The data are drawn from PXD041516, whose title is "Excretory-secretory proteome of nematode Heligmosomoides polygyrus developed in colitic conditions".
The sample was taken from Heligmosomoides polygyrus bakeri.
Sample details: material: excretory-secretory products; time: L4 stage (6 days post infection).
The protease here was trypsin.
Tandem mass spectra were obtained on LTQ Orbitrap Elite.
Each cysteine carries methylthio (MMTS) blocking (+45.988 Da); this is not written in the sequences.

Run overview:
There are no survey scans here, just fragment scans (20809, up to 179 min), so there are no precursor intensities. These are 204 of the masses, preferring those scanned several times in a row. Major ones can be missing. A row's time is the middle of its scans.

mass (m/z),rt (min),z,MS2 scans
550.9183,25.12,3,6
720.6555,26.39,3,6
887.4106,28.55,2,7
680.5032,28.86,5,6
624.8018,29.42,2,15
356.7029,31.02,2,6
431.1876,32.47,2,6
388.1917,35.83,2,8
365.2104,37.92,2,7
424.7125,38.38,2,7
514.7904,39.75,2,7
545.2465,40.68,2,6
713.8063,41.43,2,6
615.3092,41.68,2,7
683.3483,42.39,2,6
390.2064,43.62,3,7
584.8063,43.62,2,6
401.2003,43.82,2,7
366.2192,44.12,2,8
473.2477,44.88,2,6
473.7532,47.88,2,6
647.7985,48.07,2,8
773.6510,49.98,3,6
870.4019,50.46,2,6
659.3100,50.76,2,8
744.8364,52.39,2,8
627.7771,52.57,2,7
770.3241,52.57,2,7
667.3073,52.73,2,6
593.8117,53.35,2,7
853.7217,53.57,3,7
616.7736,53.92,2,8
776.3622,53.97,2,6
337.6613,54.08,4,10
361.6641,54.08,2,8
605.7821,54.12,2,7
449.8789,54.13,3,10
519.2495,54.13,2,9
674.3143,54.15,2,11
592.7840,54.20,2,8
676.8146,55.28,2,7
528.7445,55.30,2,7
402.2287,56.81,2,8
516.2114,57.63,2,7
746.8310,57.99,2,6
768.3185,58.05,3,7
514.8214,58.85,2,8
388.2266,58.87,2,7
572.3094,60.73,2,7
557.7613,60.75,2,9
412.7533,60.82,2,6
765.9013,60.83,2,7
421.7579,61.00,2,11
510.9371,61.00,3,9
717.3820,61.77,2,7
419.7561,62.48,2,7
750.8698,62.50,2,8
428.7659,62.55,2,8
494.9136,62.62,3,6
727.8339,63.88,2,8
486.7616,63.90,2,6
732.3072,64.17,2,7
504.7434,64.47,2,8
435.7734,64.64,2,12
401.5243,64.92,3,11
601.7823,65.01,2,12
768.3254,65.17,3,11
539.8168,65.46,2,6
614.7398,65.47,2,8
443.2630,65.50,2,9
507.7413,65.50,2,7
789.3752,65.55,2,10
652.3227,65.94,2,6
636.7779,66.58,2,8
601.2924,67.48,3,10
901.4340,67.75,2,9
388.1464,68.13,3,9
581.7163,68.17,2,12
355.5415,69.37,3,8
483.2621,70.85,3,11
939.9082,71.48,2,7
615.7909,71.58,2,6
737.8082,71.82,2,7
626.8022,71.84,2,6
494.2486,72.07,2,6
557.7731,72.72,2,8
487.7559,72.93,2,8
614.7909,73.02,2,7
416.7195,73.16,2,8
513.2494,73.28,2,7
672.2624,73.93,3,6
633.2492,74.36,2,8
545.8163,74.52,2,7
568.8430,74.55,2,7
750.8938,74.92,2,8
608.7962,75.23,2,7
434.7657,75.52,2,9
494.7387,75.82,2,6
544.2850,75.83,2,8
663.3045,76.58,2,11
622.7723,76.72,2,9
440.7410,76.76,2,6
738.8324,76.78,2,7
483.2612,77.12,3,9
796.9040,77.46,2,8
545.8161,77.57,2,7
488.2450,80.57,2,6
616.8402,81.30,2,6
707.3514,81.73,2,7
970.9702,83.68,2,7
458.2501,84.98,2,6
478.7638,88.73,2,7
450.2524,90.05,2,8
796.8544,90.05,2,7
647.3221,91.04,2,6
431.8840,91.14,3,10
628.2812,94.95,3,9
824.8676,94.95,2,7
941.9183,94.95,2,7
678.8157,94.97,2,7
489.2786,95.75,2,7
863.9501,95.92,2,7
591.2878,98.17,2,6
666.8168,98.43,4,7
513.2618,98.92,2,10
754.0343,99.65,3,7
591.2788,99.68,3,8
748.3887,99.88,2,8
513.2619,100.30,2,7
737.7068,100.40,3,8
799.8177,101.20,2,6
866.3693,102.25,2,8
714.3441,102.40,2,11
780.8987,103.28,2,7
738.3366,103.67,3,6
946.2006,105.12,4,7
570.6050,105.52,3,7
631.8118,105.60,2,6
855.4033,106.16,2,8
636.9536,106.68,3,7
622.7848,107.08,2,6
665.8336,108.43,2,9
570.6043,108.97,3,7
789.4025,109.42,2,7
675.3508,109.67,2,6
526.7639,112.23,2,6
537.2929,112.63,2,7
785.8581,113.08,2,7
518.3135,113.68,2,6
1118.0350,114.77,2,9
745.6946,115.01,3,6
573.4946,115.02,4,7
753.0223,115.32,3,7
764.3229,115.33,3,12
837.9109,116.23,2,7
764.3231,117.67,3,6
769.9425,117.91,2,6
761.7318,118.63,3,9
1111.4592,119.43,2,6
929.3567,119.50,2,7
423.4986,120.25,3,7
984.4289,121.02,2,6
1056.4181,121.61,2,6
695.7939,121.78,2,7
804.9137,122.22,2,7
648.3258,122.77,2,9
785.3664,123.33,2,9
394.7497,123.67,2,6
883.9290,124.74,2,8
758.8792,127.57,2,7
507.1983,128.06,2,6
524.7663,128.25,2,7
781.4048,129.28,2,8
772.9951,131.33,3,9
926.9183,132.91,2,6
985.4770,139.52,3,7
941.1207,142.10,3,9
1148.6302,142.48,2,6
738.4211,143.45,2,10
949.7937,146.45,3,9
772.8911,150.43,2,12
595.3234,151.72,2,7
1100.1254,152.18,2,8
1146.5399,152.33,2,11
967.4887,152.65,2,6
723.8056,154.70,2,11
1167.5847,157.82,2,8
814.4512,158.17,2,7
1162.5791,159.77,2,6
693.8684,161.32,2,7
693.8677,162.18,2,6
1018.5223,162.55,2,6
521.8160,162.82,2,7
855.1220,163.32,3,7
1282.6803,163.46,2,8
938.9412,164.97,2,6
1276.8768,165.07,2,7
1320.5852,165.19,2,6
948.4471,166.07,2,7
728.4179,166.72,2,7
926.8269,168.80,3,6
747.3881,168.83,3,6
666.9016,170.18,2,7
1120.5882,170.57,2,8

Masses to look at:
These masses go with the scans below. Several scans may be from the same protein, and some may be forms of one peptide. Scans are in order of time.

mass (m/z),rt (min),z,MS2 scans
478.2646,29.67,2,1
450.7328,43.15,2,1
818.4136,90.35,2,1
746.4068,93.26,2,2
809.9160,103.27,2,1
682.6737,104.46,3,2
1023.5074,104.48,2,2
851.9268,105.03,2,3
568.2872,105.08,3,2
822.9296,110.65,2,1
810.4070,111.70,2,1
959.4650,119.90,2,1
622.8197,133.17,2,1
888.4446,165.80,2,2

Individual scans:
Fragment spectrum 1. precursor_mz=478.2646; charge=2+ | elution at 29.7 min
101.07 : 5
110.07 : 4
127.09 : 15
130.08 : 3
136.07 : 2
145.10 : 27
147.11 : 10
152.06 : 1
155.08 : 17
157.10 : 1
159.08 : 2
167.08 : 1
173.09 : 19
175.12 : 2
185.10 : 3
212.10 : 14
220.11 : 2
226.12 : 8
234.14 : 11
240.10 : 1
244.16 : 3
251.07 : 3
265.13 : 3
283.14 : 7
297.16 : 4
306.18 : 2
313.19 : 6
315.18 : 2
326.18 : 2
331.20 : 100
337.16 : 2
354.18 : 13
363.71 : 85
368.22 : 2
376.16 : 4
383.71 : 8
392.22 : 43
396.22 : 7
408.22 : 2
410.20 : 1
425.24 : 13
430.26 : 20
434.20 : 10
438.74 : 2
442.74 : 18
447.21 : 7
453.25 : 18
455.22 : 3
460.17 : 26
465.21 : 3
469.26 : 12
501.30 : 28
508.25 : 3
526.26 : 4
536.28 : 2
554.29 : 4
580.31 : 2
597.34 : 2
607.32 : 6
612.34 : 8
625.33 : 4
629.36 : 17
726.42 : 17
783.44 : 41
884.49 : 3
Peptide call: ATGPQAVPSK (confidence 0.99)
Matched peaks:
331.20  y3
363.71  y7^2
392.22  y8^2
783.44  y8
501.30  y5
145.10  a2
430.26  y4
173.09  b2
442.74  y9^2
155.08  b2-H2O
726.42  y7
629.36  y6
212.10  b3-H2O
354.18  internal GPQA
469.26  parent-H2O^2
234.14  y2
147.11  y1
612.34  y6-NH3
383.71  y8-NH3^2
226.12  internal PQ
283.14  internal GPQ
396.22  internal PQAV
607.32  b7-H2O
313.19  y3-H2O
101.07  immonium Q
625.33  b7
526.26  b6
297.16  internal PQA
508.25  b6-H2O
884.49  y9
455.22  b5
306.18  y6-H2O^2
580.31  internal PQAVPS
597.34  a7
315.18  y6^2

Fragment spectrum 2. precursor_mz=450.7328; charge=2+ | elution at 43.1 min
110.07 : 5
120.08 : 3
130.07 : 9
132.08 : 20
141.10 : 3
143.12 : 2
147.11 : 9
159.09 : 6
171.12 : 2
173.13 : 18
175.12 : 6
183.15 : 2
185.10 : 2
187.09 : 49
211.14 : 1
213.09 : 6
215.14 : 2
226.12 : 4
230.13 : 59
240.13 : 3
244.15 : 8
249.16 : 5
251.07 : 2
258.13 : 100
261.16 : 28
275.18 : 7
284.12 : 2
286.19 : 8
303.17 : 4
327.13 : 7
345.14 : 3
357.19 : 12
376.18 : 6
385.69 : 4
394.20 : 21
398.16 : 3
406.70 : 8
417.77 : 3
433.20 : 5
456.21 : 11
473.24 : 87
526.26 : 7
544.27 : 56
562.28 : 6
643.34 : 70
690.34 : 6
Peptide call: AWVAPDNK (confidence 0.99)
Matched peaks:
258.13  b2
473.24  y4
643.34  y6
230.13  a2
544.27  y5
261.16  y2
357.19  b3
456.21  y4-NH3
147.11  y1
406.70  y7-NH3^2
327.13  internal PDN
526.26  y5-H2O
159.09  immonium W
376.18  y3
284.12  internal APD

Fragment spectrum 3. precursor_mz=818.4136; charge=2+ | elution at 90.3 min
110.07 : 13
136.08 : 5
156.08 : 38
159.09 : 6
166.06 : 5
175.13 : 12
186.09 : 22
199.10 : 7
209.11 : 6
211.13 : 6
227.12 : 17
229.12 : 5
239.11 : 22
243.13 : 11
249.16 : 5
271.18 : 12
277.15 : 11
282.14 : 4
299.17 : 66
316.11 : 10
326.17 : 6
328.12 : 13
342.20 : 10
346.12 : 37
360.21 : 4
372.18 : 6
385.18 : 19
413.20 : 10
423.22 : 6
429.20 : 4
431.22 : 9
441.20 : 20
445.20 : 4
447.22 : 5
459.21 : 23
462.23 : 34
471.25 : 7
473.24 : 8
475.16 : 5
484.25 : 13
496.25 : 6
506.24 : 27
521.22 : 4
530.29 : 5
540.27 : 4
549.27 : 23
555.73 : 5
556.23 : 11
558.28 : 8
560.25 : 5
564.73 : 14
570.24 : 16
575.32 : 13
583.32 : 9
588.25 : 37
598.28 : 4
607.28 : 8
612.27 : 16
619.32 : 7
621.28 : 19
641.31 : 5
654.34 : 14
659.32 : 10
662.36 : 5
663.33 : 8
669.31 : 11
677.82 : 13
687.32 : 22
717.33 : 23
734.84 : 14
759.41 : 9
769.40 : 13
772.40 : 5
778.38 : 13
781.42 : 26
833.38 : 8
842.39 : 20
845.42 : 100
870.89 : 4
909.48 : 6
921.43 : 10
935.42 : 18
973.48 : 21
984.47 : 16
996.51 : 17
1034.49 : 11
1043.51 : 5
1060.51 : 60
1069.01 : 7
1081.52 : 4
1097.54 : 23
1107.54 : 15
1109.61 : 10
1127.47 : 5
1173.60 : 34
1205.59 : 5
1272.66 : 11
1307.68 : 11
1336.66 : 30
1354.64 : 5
Peptide call: NALYLSQPELPM(+15.99)SR isolated at M+1 (confidence 0.80) or NALYLSQPELP(+15.99)MSR isolated at M+1 (confidence 0.20)
Matched peaks, taking the likeliest candidate:
845.42  y7
299.17  b3
1060.51  y9
462.23  b4
1173.60  y10
1336.66  y11
506.24  y4
781.42  y7-CH4SO
186.09  b2
973.48  y8
996.51  y9-CH4SO
575.32  b5
271.18  a3
1272.66  y11-CH4SO
619.32  y5
909.48  y8-CH4SO
772.40  b7-H2O
136.08  immonium Y
445.20  b4-NH3
282.14  b3-NH3

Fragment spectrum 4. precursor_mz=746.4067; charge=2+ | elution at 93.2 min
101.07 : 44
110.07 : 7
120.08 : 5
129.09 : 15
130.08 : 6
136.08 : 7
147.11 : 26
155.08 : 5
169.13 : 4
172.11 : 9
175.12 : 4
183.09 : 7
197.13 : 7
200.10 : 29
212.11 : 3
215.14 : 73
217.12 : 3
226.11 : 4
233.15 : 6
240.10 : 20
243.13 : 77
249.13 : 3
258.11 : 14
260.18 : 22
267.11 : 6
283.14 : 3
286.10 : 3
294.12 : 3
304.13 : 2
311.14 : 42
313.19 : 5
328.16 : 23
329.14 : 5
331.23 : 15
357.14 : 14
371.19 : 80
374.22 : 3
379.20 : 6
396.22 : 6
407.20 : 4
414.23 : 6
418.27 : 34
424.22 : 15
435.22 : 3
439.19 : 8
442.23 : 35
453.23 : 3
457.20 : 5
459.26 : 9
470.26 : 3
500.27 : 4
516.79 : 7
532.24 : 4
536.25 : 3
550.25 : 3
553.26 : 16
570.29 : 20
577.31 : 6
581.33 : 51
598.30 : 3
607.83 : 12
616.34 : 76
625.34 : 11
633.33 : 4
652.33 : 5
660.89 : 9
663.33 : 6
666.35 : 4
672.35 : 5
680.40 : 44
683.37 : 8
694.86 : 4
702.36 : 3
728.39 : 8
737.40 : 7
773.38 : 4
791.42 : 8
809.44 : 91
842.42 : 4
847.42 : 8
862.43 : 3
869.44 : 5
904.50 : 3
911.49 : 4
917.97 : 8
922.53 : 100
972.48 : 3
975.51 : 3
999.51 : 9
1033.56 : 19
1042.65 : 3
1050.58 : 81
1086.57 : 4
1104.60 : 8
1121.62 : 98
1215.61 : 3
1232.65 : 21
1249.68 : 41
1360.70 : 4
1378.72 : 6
Peptide call: LEQAQLEVYSAIK (confidence 0.99)
Matched peaks:
922.53  y8
1121.62  y10
809.44  y7
1050.58  y9
371.19  b3
243.13  b2
616.34  y11-H2O^2
215.14  a2
581.33  y5
680.40  y6
101.07  immonium Q
1249.68  y11
442.23  b4
418.27  y4
200.10  internal QA
328.16  internal QAQ
1232.65  y11-NH3
240.10  internal EQ-H2O
570.29  b5
1033.56  y9-NH3
553.26  b5-NH3
331.23  y3
424.22  b4-H2O
258.11  internal EQ
625.34  y11^2
172.11  internal QA-CO
683.37  b6
1104.60  y10-NH3
737.40  parent-H2O^2
136.08  immonium Y
516.79  y9-H2O^2
130.08  y1-NH3
414.23  a4
396.22  y7-H2O^2
1378.72  y12
457.20  internal EQAQ
1360.70  y12-H2O
911.49  b8
666.35  b6-NH3
470.26  internal QLEV
435.22  internal YSAI

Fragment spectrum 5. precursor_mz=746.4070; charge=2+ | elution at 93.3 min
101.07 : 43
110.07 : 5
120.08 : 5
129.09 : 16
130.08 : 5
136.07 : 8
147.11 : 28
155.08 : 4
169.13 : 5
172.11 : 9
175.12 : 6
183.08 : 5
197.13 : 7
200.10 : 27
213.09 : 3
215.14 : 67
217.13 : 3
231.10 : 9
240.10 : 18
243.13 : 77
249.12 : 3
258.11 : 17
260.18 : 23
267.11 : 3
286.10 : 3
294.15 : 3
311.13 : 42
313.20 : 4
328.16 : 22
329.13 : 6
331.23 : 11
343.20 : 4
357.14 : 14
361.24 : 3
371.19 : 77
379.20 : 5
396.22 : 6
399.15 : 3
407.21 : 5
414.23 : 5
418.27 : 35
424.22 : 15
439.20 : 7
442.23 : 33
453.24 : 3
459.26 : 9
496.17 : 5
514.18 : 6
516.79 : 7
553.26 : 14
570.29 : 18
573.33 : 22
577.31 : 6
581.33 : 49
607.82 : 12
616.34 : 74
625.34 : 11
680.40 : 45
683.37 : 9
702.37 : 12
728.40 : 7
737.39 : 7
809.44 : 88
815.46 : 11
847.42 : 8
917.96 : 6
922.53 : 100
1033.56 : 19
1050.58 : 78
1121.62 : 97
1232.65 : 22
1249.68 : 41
Same precursor as scan 4 and at about the same time. Shared peaks include scan 4's y5, y6, y7, y8, y9, y10, y11 and y11^2.
Peptide call: LEQAQLEVYSAIK (confidence 0.99)
Matched peaks:
922.53  y8
1121.62  y10
809.44  y7
1050.58  y9
371.19  b3
243.13  b2
616.34  y11-H2O^2
215.14  a2
581.33  y5
680.40  y6
101.07  immonium Q
1249.68  y11
418.27  y4
442.23  b4
200.10  internal QA
328.16  internal QAQ
1232.65  y11-NH3
1033.56  y9-NH3
570.29  b5
240.10  internal EQ-H2O
258.11  internal EQ
424.22  b4-H2O
553.26  b5-NH3
625.34  y11^2
331.23  y3
172.11  internal QA-CO
683.37  b6
136.07  immonium Y
516.79  y9-H2O^2
737.39  parent-H2O^2
396.22  y7-H2O^2
414.23  a4
343.20  a3

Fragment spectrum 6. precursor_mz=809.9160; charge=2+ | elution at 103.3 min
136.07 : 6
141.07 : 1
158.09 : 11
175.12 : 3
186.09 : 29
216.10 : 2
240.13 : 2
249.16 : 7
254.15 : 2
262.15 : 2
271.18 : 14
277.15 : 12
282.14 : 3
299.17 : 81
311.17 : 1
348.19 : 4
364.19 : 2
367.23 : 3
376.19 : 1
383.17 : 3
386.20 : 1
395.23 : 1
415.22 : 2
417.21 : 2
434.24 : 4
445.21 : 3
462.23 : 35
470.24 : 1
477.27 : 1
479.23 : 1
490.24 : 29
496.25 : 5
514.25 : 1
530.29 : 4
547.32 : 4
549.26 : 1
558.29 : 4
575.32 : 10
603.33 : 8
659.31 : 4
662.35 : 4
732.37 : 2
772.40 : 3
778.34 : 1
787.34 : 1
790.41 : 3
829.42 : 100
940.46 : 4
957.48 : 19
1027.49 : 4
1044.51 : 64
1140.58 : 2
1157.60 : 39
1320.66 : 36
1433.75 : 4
Peptide call: NALYLSQPELPMSR (confidence 0.99)
Matched peaks:
829.42  y7
299.17  b3
1044.51  y9
1157.60  y10
1320.66  y11
462.23  b4
186.09  b2
490.24  y4
957.48  y8
271.18  a3
277.15  internal LY
158.09  a2
575.32  b5
603.33  y5
249.16  internal LY-CO
136.07  immonium Y
547.32  a5
1433.75  y12
434.24  a4
1027.49  y9-NH3
940.46  y8-NH3
662.35  b6
558.29  b5-NH3
445.21  b4-NH3
790.41  b7
175.12  y1
772.40  b7-H2O
1140.58  y10-NH3
732.37  y6
415.22  y7^2
216.10  internal SQ
262.15  y2
364.19  internal YLS
470.24  y8-H2O^2
477.27  internal LYLS
514.25  y9-NH3^2

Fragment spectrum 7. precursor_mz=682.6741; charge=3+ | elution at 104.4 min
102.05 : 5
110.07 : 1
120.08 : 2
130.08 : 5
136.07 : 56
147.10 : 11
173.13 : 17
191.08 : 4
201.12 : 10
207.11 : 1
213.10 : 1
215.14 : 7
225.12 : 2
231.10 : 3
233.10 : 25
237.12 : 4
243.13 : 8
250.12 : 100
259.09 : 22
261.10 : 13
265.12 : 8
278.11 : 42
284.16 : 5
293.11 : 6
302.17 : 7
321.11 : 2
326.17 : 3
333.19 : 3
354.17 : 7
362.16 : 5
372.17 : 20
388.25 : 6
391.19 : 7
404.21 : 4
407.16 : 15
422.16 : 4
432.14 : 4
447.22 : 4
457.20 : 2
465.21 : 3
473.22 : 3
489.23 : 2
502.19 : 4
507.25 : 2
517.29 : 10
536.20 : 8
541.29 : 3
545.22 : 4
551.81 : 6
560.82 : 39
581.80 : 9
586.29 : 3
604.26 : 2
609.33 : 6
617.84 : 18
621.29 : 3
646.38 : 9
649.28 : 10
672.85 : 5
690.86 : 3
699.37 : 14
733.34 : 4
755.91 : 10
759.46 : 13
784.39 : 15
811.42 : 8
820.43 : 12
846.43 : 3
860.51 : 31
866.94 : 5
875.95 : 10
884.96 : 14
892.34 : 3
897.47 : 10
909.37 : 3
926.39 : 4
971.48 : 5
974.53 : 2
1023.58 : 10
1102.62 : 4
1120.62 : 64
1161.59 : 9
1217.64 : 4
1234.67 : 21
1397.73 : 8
Peptide call: NYEELYNPYTLEELKK (confidence 0.99)
Matched peaks:
250.12  a2
1120.62  y9
136.07  immonium Y
278.11  b2
560.82  y9^2
860.51  y7
1234.67  y10
617.84  y10^2
407.16  b3
884.96  y14^2
699.37  y11^2
759.46  y6
820.43  y13^2
875.95  y14-H2O^2
1023.58  y8
755.91  y12^2
649.28  b5
646.38  y5
1397.73  y11
265.12  internal YT
536.20  b4
243.13  internal EL
215.14  internal TL
551.81  y9-H2O^2
293.11  internal YE
609.33  y10-NH3^2
926.39  b7
237.12  internal YT-CO
422.16  internal YEE
1217.64  y10-NH3
1102.62  y9-H2O
733.34  internal PYTLEE
690.86  y11-NH3^2
909.37  b7-NH3
621.29  a5
507.25  internal YTLE
225.12  internal EL-H2O

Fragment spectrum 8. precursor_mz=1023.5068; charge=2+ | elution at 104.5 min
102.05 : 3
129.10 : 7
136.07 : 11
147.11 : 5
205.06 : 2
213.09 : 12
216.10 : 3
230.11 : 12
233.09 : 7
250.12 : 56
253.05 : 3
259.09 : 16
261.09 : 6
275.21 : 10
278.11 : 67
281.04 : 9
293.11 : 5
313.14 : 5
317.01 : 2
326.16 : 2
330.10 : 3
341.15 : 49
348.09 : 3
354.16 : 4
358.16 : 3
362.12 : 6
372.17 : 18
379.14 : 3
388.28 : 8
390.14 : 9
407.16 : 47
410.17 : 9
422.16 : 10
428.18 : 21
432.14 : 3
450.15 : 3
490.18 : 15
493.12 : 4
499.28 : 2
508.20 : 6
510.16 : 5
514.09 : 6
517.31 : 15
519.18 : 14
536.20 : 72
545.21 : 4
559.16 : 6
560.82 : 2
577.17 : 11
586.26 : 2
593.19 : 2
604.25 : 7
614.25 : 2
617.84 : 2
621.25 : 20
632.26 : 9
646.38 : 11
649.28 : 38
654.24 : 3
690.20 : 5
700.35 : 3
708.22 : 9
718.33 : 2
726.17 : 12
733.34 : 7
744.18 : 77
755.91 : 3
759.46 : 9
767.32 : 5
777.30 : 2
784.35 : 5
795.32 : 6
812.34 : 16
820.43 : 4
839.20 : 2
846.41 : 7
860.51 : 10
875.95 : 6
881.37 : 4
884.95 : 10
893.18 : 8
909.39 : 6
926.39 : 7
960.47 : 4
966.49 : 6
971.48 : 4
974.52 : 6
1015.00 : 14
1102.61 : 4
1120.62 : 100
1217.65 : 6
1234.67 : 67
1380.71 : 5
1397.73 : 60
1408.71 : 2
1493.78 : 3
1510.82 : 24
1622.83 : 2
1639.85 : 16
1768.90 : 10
Same neutral mass as scan 7, at another charge and at about the same time. The peaks in common include that scan's y9, y9^2, y10, y10^2, y11, y12^2, y13^2 and y14^2.
Peptide call: NYEELYNPYTLEELKK (confidence 0.99)
Matched peaks:
1120.62  y9
536.20  b4
1234.67  y10
278.11  b2
1397.73  y11
250.12  a2
407.16  b3
649.28  b5
1510.82  y12
1639.85  y13
259.09  internal EE
812.34  b6
1015.00  parent-NH3^2
646.38  y5
136.07  immonium Y
860.51  y7
422.16  internal YEE
1768.90  y14
275.21  y2
884.95  y14^2
759.46  y6
632.26  b5-NH3
733.34  internal PYTLEE
926.39  b7
1217.65  y10-NH3
261.09  b2-NH3
795.32  b6-NH3
875.95  y14-H2O^2
508.20  a4
966.49  y15^2
293.11  internal YE
147.11  y1
1380.71  y11-NH3
784.35  a6
820.43  y13^2
1102.61  y9-H2O
755.91  y12^2
102.05  immonium E
1493.78  y12-NH3
1622.83  y13-NH3
617.84  y10^2
560.82  y9^2

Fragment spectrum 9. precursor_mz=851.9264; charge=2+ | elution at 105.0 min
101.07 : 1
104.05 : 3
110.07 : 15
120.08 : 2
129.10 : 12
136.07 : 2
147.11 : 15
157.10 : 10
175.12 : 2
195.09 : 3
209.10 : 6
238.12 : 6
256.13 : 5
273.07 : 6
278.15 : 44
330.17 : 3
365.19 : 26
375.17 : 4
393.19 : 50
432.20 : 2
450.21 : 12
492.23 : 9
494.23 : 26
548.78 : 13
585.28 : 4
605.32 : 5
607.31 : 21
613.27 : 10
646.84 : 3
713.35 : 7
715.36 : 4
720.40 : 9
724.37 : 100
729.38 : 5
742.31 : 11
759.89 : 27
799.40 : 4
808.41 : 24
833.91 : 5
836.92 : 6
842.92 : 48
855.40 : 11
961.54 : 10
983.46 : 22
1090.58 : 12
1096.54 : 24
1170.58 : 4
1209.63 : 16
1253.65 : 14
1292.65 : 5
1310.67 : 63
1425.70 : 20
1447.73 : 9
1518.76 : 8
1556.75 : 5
Peptide call: SPAHGYELQILTDMK (confidence 0.99)
Matched peaks:
724.37  y12^2
1310.67  b12
393.19  b4
842.92  parent-H2O^2
278.15  y2
759.89  y13^2
365.19  a4
494.23  y4
808.41  y14^2
1096.54  b10
983.46  b9
607.31  y5
1425.70  b13
1209.63  b11
147.11  y1
110.07  immonium H
1253.65  y10
548.78  b10^2
1090.58  y9
450.21  b5
129.10  y1-H2O
855.40  b8
961.54  y8
157.10  a2
613.27  b6
720.40  y6
1447.73  y12
492.23  b9^2
1518.76  y13
713.35  b13^2
238.12  b3-H2O
209.10  internal AH
605.32  b11^2
256.13  b3
1556.75  b14
1292.65  b12-H2O
799.40  y14-H2O^2
715.36  y12-H2O^2
375.17  b4-H2O
585.28  a6
646.84  b12-H2O^2
195.09  internal HG
330.17  internal LTD
104.05  immonium M
432.20  b5-H2O
136.07  immonium Y
101.07  immonium Q

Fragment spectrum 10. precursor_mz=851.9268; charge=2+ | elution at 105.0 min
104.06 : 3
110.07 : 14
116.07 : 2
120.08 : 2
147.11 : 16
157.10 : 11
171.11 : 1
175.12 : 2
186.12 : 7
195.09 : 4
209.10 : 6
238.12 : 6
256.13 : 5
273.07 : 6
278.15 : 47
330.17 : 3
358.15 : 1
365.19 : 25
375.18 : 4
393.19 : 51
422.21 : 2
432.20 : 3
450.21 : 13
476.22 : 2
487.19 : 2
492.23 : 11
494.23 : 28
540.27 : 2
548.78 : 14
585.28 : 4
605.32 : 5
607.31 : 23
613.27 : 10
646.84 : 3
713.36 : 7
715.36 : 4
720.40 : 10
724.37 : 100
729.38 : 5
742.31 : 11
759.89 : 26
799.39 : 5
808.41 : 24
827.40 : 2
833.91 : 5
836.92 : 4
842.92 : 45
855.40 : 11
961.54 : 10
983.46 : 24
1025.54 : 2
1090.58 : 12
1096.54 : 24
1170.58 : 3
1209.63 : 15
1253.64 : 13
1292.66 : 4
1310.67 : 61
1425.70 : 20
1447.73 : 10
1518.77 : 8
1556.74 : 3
The same precursor as scan 9 and at about the same time. Recurring here: scan 9's y8, y9, y10, y12, y12^2, y13, y13^2 and y14^2.
Peptide call: SPAHGYELQILTDMK (confidence 0.99)
Matched peaks:
724.37  y12^2
1310.67  b12
393.19  b4
278.15  y2
842.92  parent-H2O^2
494.23  y4
759.89  y13^2
365.19  a4
983.46  b9
808.41  y14^2
1096.54  b10
607.31  y5
1425.70  b13
147.11  y1
1209.63  b11
110.07  immonium H
548.78  b10^2
1253.64  y10
450.21  b5
1090.58  y9
855.40  b8
492.23  b9^2
742.31  b7
157.10  a2
720.40  y6
613.27  b6
961.54  y8
1447.73  y12
1518.77  y13
713.36  b13^2
209.10  internal AH
238.12  b3-H2O
256.13  b3
605.32  b11^2
1292.66  b12-H2O
715.36  y12-H2O^2
585.28  a6
375.18  b4-H2O
195.09  internal HG
1556.74  b14
646.84  b12-H2O^2
330.17  internal LTD
432.20  b5-H2O
422.21  a5
476.22  y4-H2O
827.40  a8
487.19  internal HGYE
358.15  internal HGY

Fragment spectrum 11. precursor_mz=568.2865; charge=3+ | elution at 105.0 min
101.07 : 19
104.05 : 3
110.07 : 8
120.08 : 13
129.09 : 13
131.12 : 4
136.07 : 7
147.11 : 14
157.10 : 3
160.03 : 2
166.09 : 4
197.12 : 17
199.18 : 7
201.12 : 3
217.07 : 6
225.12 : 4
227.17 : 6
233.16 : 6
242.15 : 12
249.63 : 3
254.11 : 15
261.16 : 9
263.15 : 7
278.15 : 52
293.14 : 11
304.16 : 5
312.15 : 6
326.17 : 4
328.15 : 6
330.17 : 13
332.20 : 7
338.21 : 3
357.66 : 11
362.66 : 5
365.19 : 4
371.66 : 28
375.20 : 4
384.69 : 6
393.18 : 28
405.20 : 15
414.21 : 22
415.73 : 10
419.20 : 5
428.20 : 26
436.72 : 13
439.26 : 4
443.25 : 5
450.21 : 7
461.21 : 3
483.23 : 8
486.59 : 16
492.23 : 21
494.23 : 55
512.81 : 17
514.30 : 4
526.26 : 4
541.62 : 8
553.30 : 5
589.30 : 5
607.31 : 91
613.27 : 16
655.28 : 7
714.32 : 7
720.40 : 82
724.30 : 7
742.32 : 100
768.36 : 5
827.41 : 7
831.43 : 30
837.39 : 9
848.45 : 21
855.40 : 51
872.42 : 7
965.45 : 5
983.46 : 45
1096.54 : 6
The same neutral mass as scan 9, in a different charge state and at about the same time. Shared peaks include scan 9's b9, b9^2, b10, y1, y2, y4, y5 and y6.
Peptide call: SPAHGYELQILTDMK (confidence 0.99)
Matched peaks:
742.32  b7
607.31  y5
720.40  y6
494.23  y4
278.15  y2
855.40  b8
983.46  b9
831.43  y7-NH3
371.66  b7^2
428.20  b8^2
848.45  y7
492.23  b9^2
101.07  immonium Q
613.27  b6
147.11  y1
330.17  internal LTD
242.15  internal LQ
415.73  y7-H2O^2
837.39  b8-H2O
110.07  immonium H
483.23  b9-H2O^2
714.32  a7
655.28  internal PAHGYE
724.30  b7-H2O
827.41  a8
136.07  immonium Y
450.21  b5
1096.54  b10
227.17  internal IL
312.15  internal LTD-H2O
419.20  b8-H2O^2
589.30  y5-H2O
443.25  internal ILTD
362.66  b7-H2O^2
304.16  y5^2
965.45  b9-H2O
461.21  internal LTDM
157.10  a2
104.05  immonium M

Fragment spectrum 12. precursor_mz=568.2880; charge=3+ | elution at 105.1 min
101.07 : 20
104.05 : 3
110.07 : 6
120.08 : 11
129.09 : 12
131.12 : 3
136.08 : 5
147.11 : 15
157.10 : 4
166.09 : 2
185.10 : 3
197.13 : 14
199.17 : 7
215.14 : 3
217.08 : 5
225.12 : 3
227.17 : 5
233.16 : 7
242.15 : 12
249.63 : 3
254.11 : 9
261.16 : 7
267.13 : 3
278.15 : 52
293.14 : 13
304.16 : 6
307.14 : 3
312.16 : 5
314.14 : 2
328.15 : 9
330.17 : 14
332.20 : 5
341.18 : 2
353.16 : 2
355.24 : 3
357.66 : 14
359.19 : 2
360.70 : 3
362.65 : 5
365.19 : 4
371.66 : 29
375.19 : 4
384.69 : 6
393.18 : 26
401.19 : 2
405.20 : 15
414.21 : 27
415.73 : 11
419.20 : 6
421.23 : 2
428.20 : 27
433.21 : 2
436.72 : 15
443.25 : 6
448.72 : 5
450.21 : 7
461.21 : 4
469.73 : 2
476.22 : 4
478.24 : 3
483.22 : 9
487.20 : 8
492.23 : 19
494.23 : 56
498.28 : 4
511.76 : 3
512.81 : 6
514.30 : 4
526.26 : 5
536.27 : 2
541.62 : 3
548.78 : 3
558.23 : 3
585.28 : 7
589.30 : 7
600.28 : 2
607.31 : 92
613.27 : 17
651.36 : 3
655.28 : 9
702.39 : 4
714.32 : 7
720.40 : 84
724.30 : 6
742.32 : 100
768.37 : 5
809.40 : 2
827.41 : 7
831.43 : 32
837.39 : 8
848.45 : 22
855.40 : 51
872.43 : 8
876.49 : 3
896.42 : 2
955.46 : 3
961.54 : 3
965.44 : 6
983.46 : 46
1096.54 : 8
Same neutral mass as scan 10, in a different charge state and at about the same time. Recurring here: scan 10's b9^2, b10, b10^2, y2, y4, y5, y6 and y8.
Peptide call: SPAHGYELQILTDMK (confidence 0.99)
Matched peaks:
742.32  b7
607.31  y5
720.40  y6
494.23  y4
278.15  y2
855.40  b8
983.46  b9
831.43  y7-NH3
371.66  b7^2
428.20  b8^2
848.45  y7
101.07  immonium Q
492.23  b9^2
613.27  b6
330.17  internal LTD
242.15  internal LQ
415.73  y7-H2O^2
655.28  internal PAHGYE
483.22  b9-H2O^2
1096.54  b10
837.39  b8-H2O
714.32  a7
827.41  a8
589.30  y5-H2O
450.21  b5
419.20  b8-H2O^2
724.30  b7-H2O
443.25  internal ILTD
965.44  b9-H2O
304.16  y5^2
110.07  immonium H
227.17  internal IL
362.65  b7-H2O^2
312.16  internal LTD-H2O
136.08  immonium Y
157.10  a2
461.21  internal LTDM
702.39  y6-H2O
476.22  y4-H2O
307.14  b6^2
548.78  b10^2
961.54  y8
360.70  y6^2
104.05  immonium M
355.24  internal LQI
955.46  a9

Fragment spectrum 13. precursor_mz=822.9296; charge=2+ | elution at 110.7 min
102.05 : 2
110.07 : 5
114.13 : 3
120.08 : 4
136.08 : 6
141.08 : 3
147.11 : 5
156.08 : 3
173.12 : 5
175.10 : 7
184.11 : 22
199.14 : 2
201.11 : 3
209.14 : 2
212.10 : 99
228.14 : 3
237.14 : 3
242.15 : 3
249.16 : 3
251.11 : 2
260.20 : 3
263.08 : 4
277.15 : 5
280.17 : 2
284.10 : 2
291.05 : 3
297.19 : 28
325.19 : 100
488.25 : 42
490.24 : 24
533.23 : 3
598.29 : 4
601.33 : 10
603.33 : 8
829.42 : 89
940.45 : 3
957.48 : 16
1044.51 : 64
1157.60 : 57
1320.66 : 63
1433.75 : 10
Against scan 6, this peptide measures about 26.03 Da heavier. Recurring here: that scan's y4, y5, y7, y8, y9, y10, y11 and y12. Shifted by that mass: that scan's b4 to 488.25, b5 to 601.33.
Peptide call: (+26.02)-NALYLSQPELPMSR (confidence 0.90)
Matched peaks:
325.19  b3
212.10  b2
829.42  y7
1044.51  y9
1320.66  y11
1157.60  y10
488.25  b4
297.19  a3
490.24  y4
184.11  a2
957.48  y8
601.33  b5
1433.75  y12
603.33  y5
136.08  immonium Y
277.15  internal LY
940.45  y8-NH3
249.16  internal LY-CO
102.05  immonium E

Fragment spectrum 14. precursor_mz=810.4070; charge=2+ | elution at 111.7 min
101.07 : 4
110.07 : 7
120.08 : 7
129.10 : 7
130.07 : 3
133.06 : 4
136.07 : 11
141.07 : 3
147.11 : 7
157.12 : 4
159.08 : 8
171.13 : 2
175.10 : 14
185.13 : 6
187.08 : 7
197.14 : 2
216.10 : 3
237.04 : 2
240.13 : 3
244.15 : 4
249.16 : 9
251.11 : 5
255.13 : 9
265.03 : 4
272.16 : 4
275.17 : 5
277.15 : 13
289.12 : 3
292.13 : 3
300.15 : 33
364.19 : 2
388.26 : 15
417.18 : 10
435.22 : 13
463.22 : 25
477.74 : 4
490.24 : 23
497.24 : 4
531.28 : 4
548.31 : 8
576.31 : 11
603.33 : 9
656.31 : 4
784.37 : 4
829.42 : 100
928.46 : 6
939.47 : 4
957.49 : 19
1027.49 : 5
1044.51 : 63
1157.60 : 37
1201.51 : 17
Compared with scan 6, this peptide measures about 0.98 Da heavier. The peaks in common include scan 6's y4, y5, y7, y8, y9 and y10. Shifted by that mass: scan 6's b3 to 300.15, b4 to 463.22, b5 to 576.31.
Peptide call: N(+0.98)ALYLSQPELPMSR (confidence 0.98)
Matched peaks:
829.42  y7
1044.51  y9
1157.60  y10
300.15  b3
463.22  b4
490.24  y4
957.49  y8
277.15  internal LY
435.22  a4
576.31  b5
136.07  immonium Y
249.16  internal LY-CO
603.33  y5
548.31  a5
185.13  internal AL
1027.49  y9-NH3
101.07  immonium Q
272.16  a3
939.47  y8-H2O
216.10  internal SQ
364.19  internal YLS

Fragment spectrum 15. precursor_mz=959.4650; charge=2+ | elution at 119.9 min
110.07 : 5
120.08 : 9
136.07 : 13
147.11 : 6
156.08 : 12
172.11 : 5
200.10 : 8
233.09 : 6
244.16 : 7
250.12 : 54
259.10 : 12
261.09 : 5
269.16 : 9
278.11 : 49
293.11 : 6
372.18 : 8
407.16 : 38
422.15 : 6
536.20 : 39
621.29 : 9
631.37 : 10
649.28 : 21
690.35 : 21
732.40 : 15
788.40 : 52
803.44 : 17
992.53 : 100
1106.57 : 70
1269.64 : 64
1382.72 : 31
Compared with scan 8, the neutral mass is about 128.08 Da lighter. The peaks in common include that scan's b2, b3, b4, b5 and y1. Moved by the same mass: scan 8's y6 to 631.37 (y5 here), y9 to 992.53 (y8 here), y10 to 1106.57 (y9 here), y11 to 1269.64 (y10 here), y12 to 1382.72 (y11 here).
Peptide call: NYEELYNPYTLEELK (confidence 0.90)
Matched peaks:
992.53  y8
1106.57  y9
1269.64  y10
250.12  a2
278.11  b2
536.20  b4
407.16  b3
1382.72  y11
649.28  b5
136.07  immonium Y
631.37  y5
621.29  a5
372.18  internal EEL
147.11  y1
422.15  internal YEE
293.11  internal YE
261.09  b2-NH3

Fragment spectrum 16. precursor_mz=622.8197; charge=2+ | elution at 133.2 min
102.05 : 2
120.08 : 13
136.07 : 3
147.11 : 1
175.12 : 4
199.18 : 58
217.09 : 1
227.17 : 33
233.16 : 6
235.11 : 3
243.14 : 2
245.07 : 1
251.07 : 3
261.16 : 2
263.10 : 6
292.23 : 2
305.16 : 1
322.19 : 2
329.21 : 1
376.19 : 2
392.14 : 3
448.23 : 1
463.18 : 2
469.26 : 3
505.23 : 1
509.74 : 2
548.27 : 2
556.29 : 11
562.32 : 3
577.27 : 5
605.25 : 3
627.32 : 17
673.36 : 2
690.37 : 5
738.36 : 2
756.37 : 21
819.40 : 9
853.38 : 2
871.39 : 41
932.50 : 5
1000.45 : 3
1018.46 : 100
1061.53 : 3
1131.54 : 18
Peptide call: ILFDEASFFR (confidence 0.99)
Matched peaks:
1018.46  y8
199.18  a2
871.39  y7
227.17  b2
756.37  y6
1131.54  y9
627.32  y5
120.08  immonium F
556.29  y4
263.10  internal FD
233.16  internal LF-CO
175.12  y1
235.11  internal SF
469.26  y3
392.14  internal FDE
1000.45  y8-H2O
322.19  y2
102.05  immonium E
261.16  internal LF
376.19  internal LFD
509.74  y8^2
738.36  y6-H2O
853.38  y7-H2O
463.18  internal FDEA
505.23  internal LFDE
305.16  y2-NH3
245.07  internal DE

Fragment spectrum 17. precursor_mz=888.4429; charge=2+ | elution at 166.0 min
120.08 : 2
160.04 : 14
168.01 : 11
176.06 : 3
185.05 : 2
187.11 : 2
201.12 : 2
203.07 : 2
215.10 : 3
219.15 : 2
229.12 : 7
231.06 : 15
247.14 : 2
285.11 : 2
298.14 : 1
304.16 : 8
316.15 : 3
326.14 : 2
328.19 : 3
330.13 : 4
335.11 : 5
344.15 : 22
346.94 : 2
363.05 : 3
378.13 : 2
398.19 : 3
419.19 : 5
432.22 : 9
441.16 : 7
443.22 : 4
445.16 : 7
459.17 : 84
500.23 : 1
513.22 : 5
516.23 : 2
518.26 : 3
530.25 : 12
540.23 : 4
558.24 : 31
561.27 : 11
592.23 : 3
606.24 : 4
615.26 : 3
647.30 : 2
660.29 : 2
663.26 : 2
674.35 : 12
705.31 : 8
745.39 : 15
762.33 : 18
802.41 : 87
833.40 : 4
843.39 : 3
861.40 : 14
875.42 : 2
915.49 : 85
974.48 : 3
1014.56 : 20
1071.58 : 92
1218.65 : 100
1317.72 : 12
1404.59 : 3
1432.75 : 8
Peptide call: DDLDVFGVIGALEQER (confidence 0.99)
Matched peaks:
1218.65  y11
1071.58  y10
802.41  y7
915.49  y8
459.17  b4
558.24  b5
344.15  b3
1014.56  y9
762.33  b7
745.39  y6
231.06  b2
861.40  b8
1317.72  y12
674.35  y5
530.25  a5
432.22  y3
1432.75  y13
304.16  y2
705.31  b6
441.16  b4-H2O
229.12  internal DL
419.19  internal DVFG
540.23  b5-H2O
443.22  internal DLDV
833.40  a8
215.10  internal DV
328.19  internal LDV
316.15  a3
843.39  b8-H2O
974.48  b9
187.11  internal DV-CO
203.07  a2
247.14  internal VF
120.08  immonium F
326.14  b3-H2O
201.12  internal DL-CO
219.15  internal VF-CO
500.23  internal LEQE

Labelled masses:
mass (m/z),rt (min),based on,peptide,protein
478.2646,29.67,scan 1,ATGPQAVPSK,Peptidase_M13_N domain-containing protein (A0A3P7XJ53)
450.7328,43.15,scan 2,AWVAPDNK,Peptidase_M13_N domain-containing protein (A0A3P7XJ53)
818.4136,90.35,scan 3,NALYLSQPELPM(+15.99)SR isolated at M+1 (site uncertain),Peptidase_M13_N domain-containing protein (A0A3P7XJ53)
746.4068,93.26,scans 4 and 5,LEQAQLEVYSAIK,Peptidase_M13_N domain-containing protein (A0A3P7XJ53)
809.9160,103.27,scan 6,NALYLSQPELPMSR,Peptidase_M13_N domain-containing protein (A0A3P7XJ53)
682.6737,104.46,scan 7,NYEELYNPYTLEELKK,Peptidase_M13_N domain-containing protein (A0A3P7XJ53)
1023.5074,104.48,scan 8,NYEELYNPYTLEELKK,Peptidase_M13_N domain-containing protein (A0A3P7XJ53)
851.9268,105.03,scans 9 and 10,SPAHGYELQILTDMK,Peptidase_M13_N domain-containing protein (A0A3P7XJ53)
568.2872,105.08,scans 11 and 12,SPAHGYELQILTDMK,Peptidase_M13_N domain-containing protein (A0A3P7XJ53)
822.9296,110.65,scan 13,(+26.02)-NALYLSQPELPMSR,Peptidase_M13_N domain-containing protein (A0A3P7XJ53)
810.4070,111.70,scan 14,N(+0.98)ALYLSQPELPMSR,Peptidase_M13_N domain-containing protein (A0A3P7XJ53)
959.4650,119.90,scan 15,NYEELYNPYTLEELK,Peptidase_M13_N domain-containing protein (A0A3P7XJ53)
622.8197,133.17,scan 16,ILFDEASFFR,Peptidase_M13_N domain-containing protein (A0A3P7XJ53)
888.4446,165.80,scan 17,DDLDVFGVIGALEQER,Peptidase_M13_N domain-containing protein (A0A3P7XJ53)

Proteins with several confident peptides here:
- Scans 1, 2, 3, 4, 5, 6, 7, 8, 9, 10, 11, 12, 13, 14, 15, 16 and 17: 9 peptides of Peptidase_M13_N domain-containing protein (HPBE_LOCUS7969, A0A3P7XJ53). These scans cover residues 109-131, 161-175, 190-205, 213-220, 225-238, 305-320 and 380-389 of its 531 residues.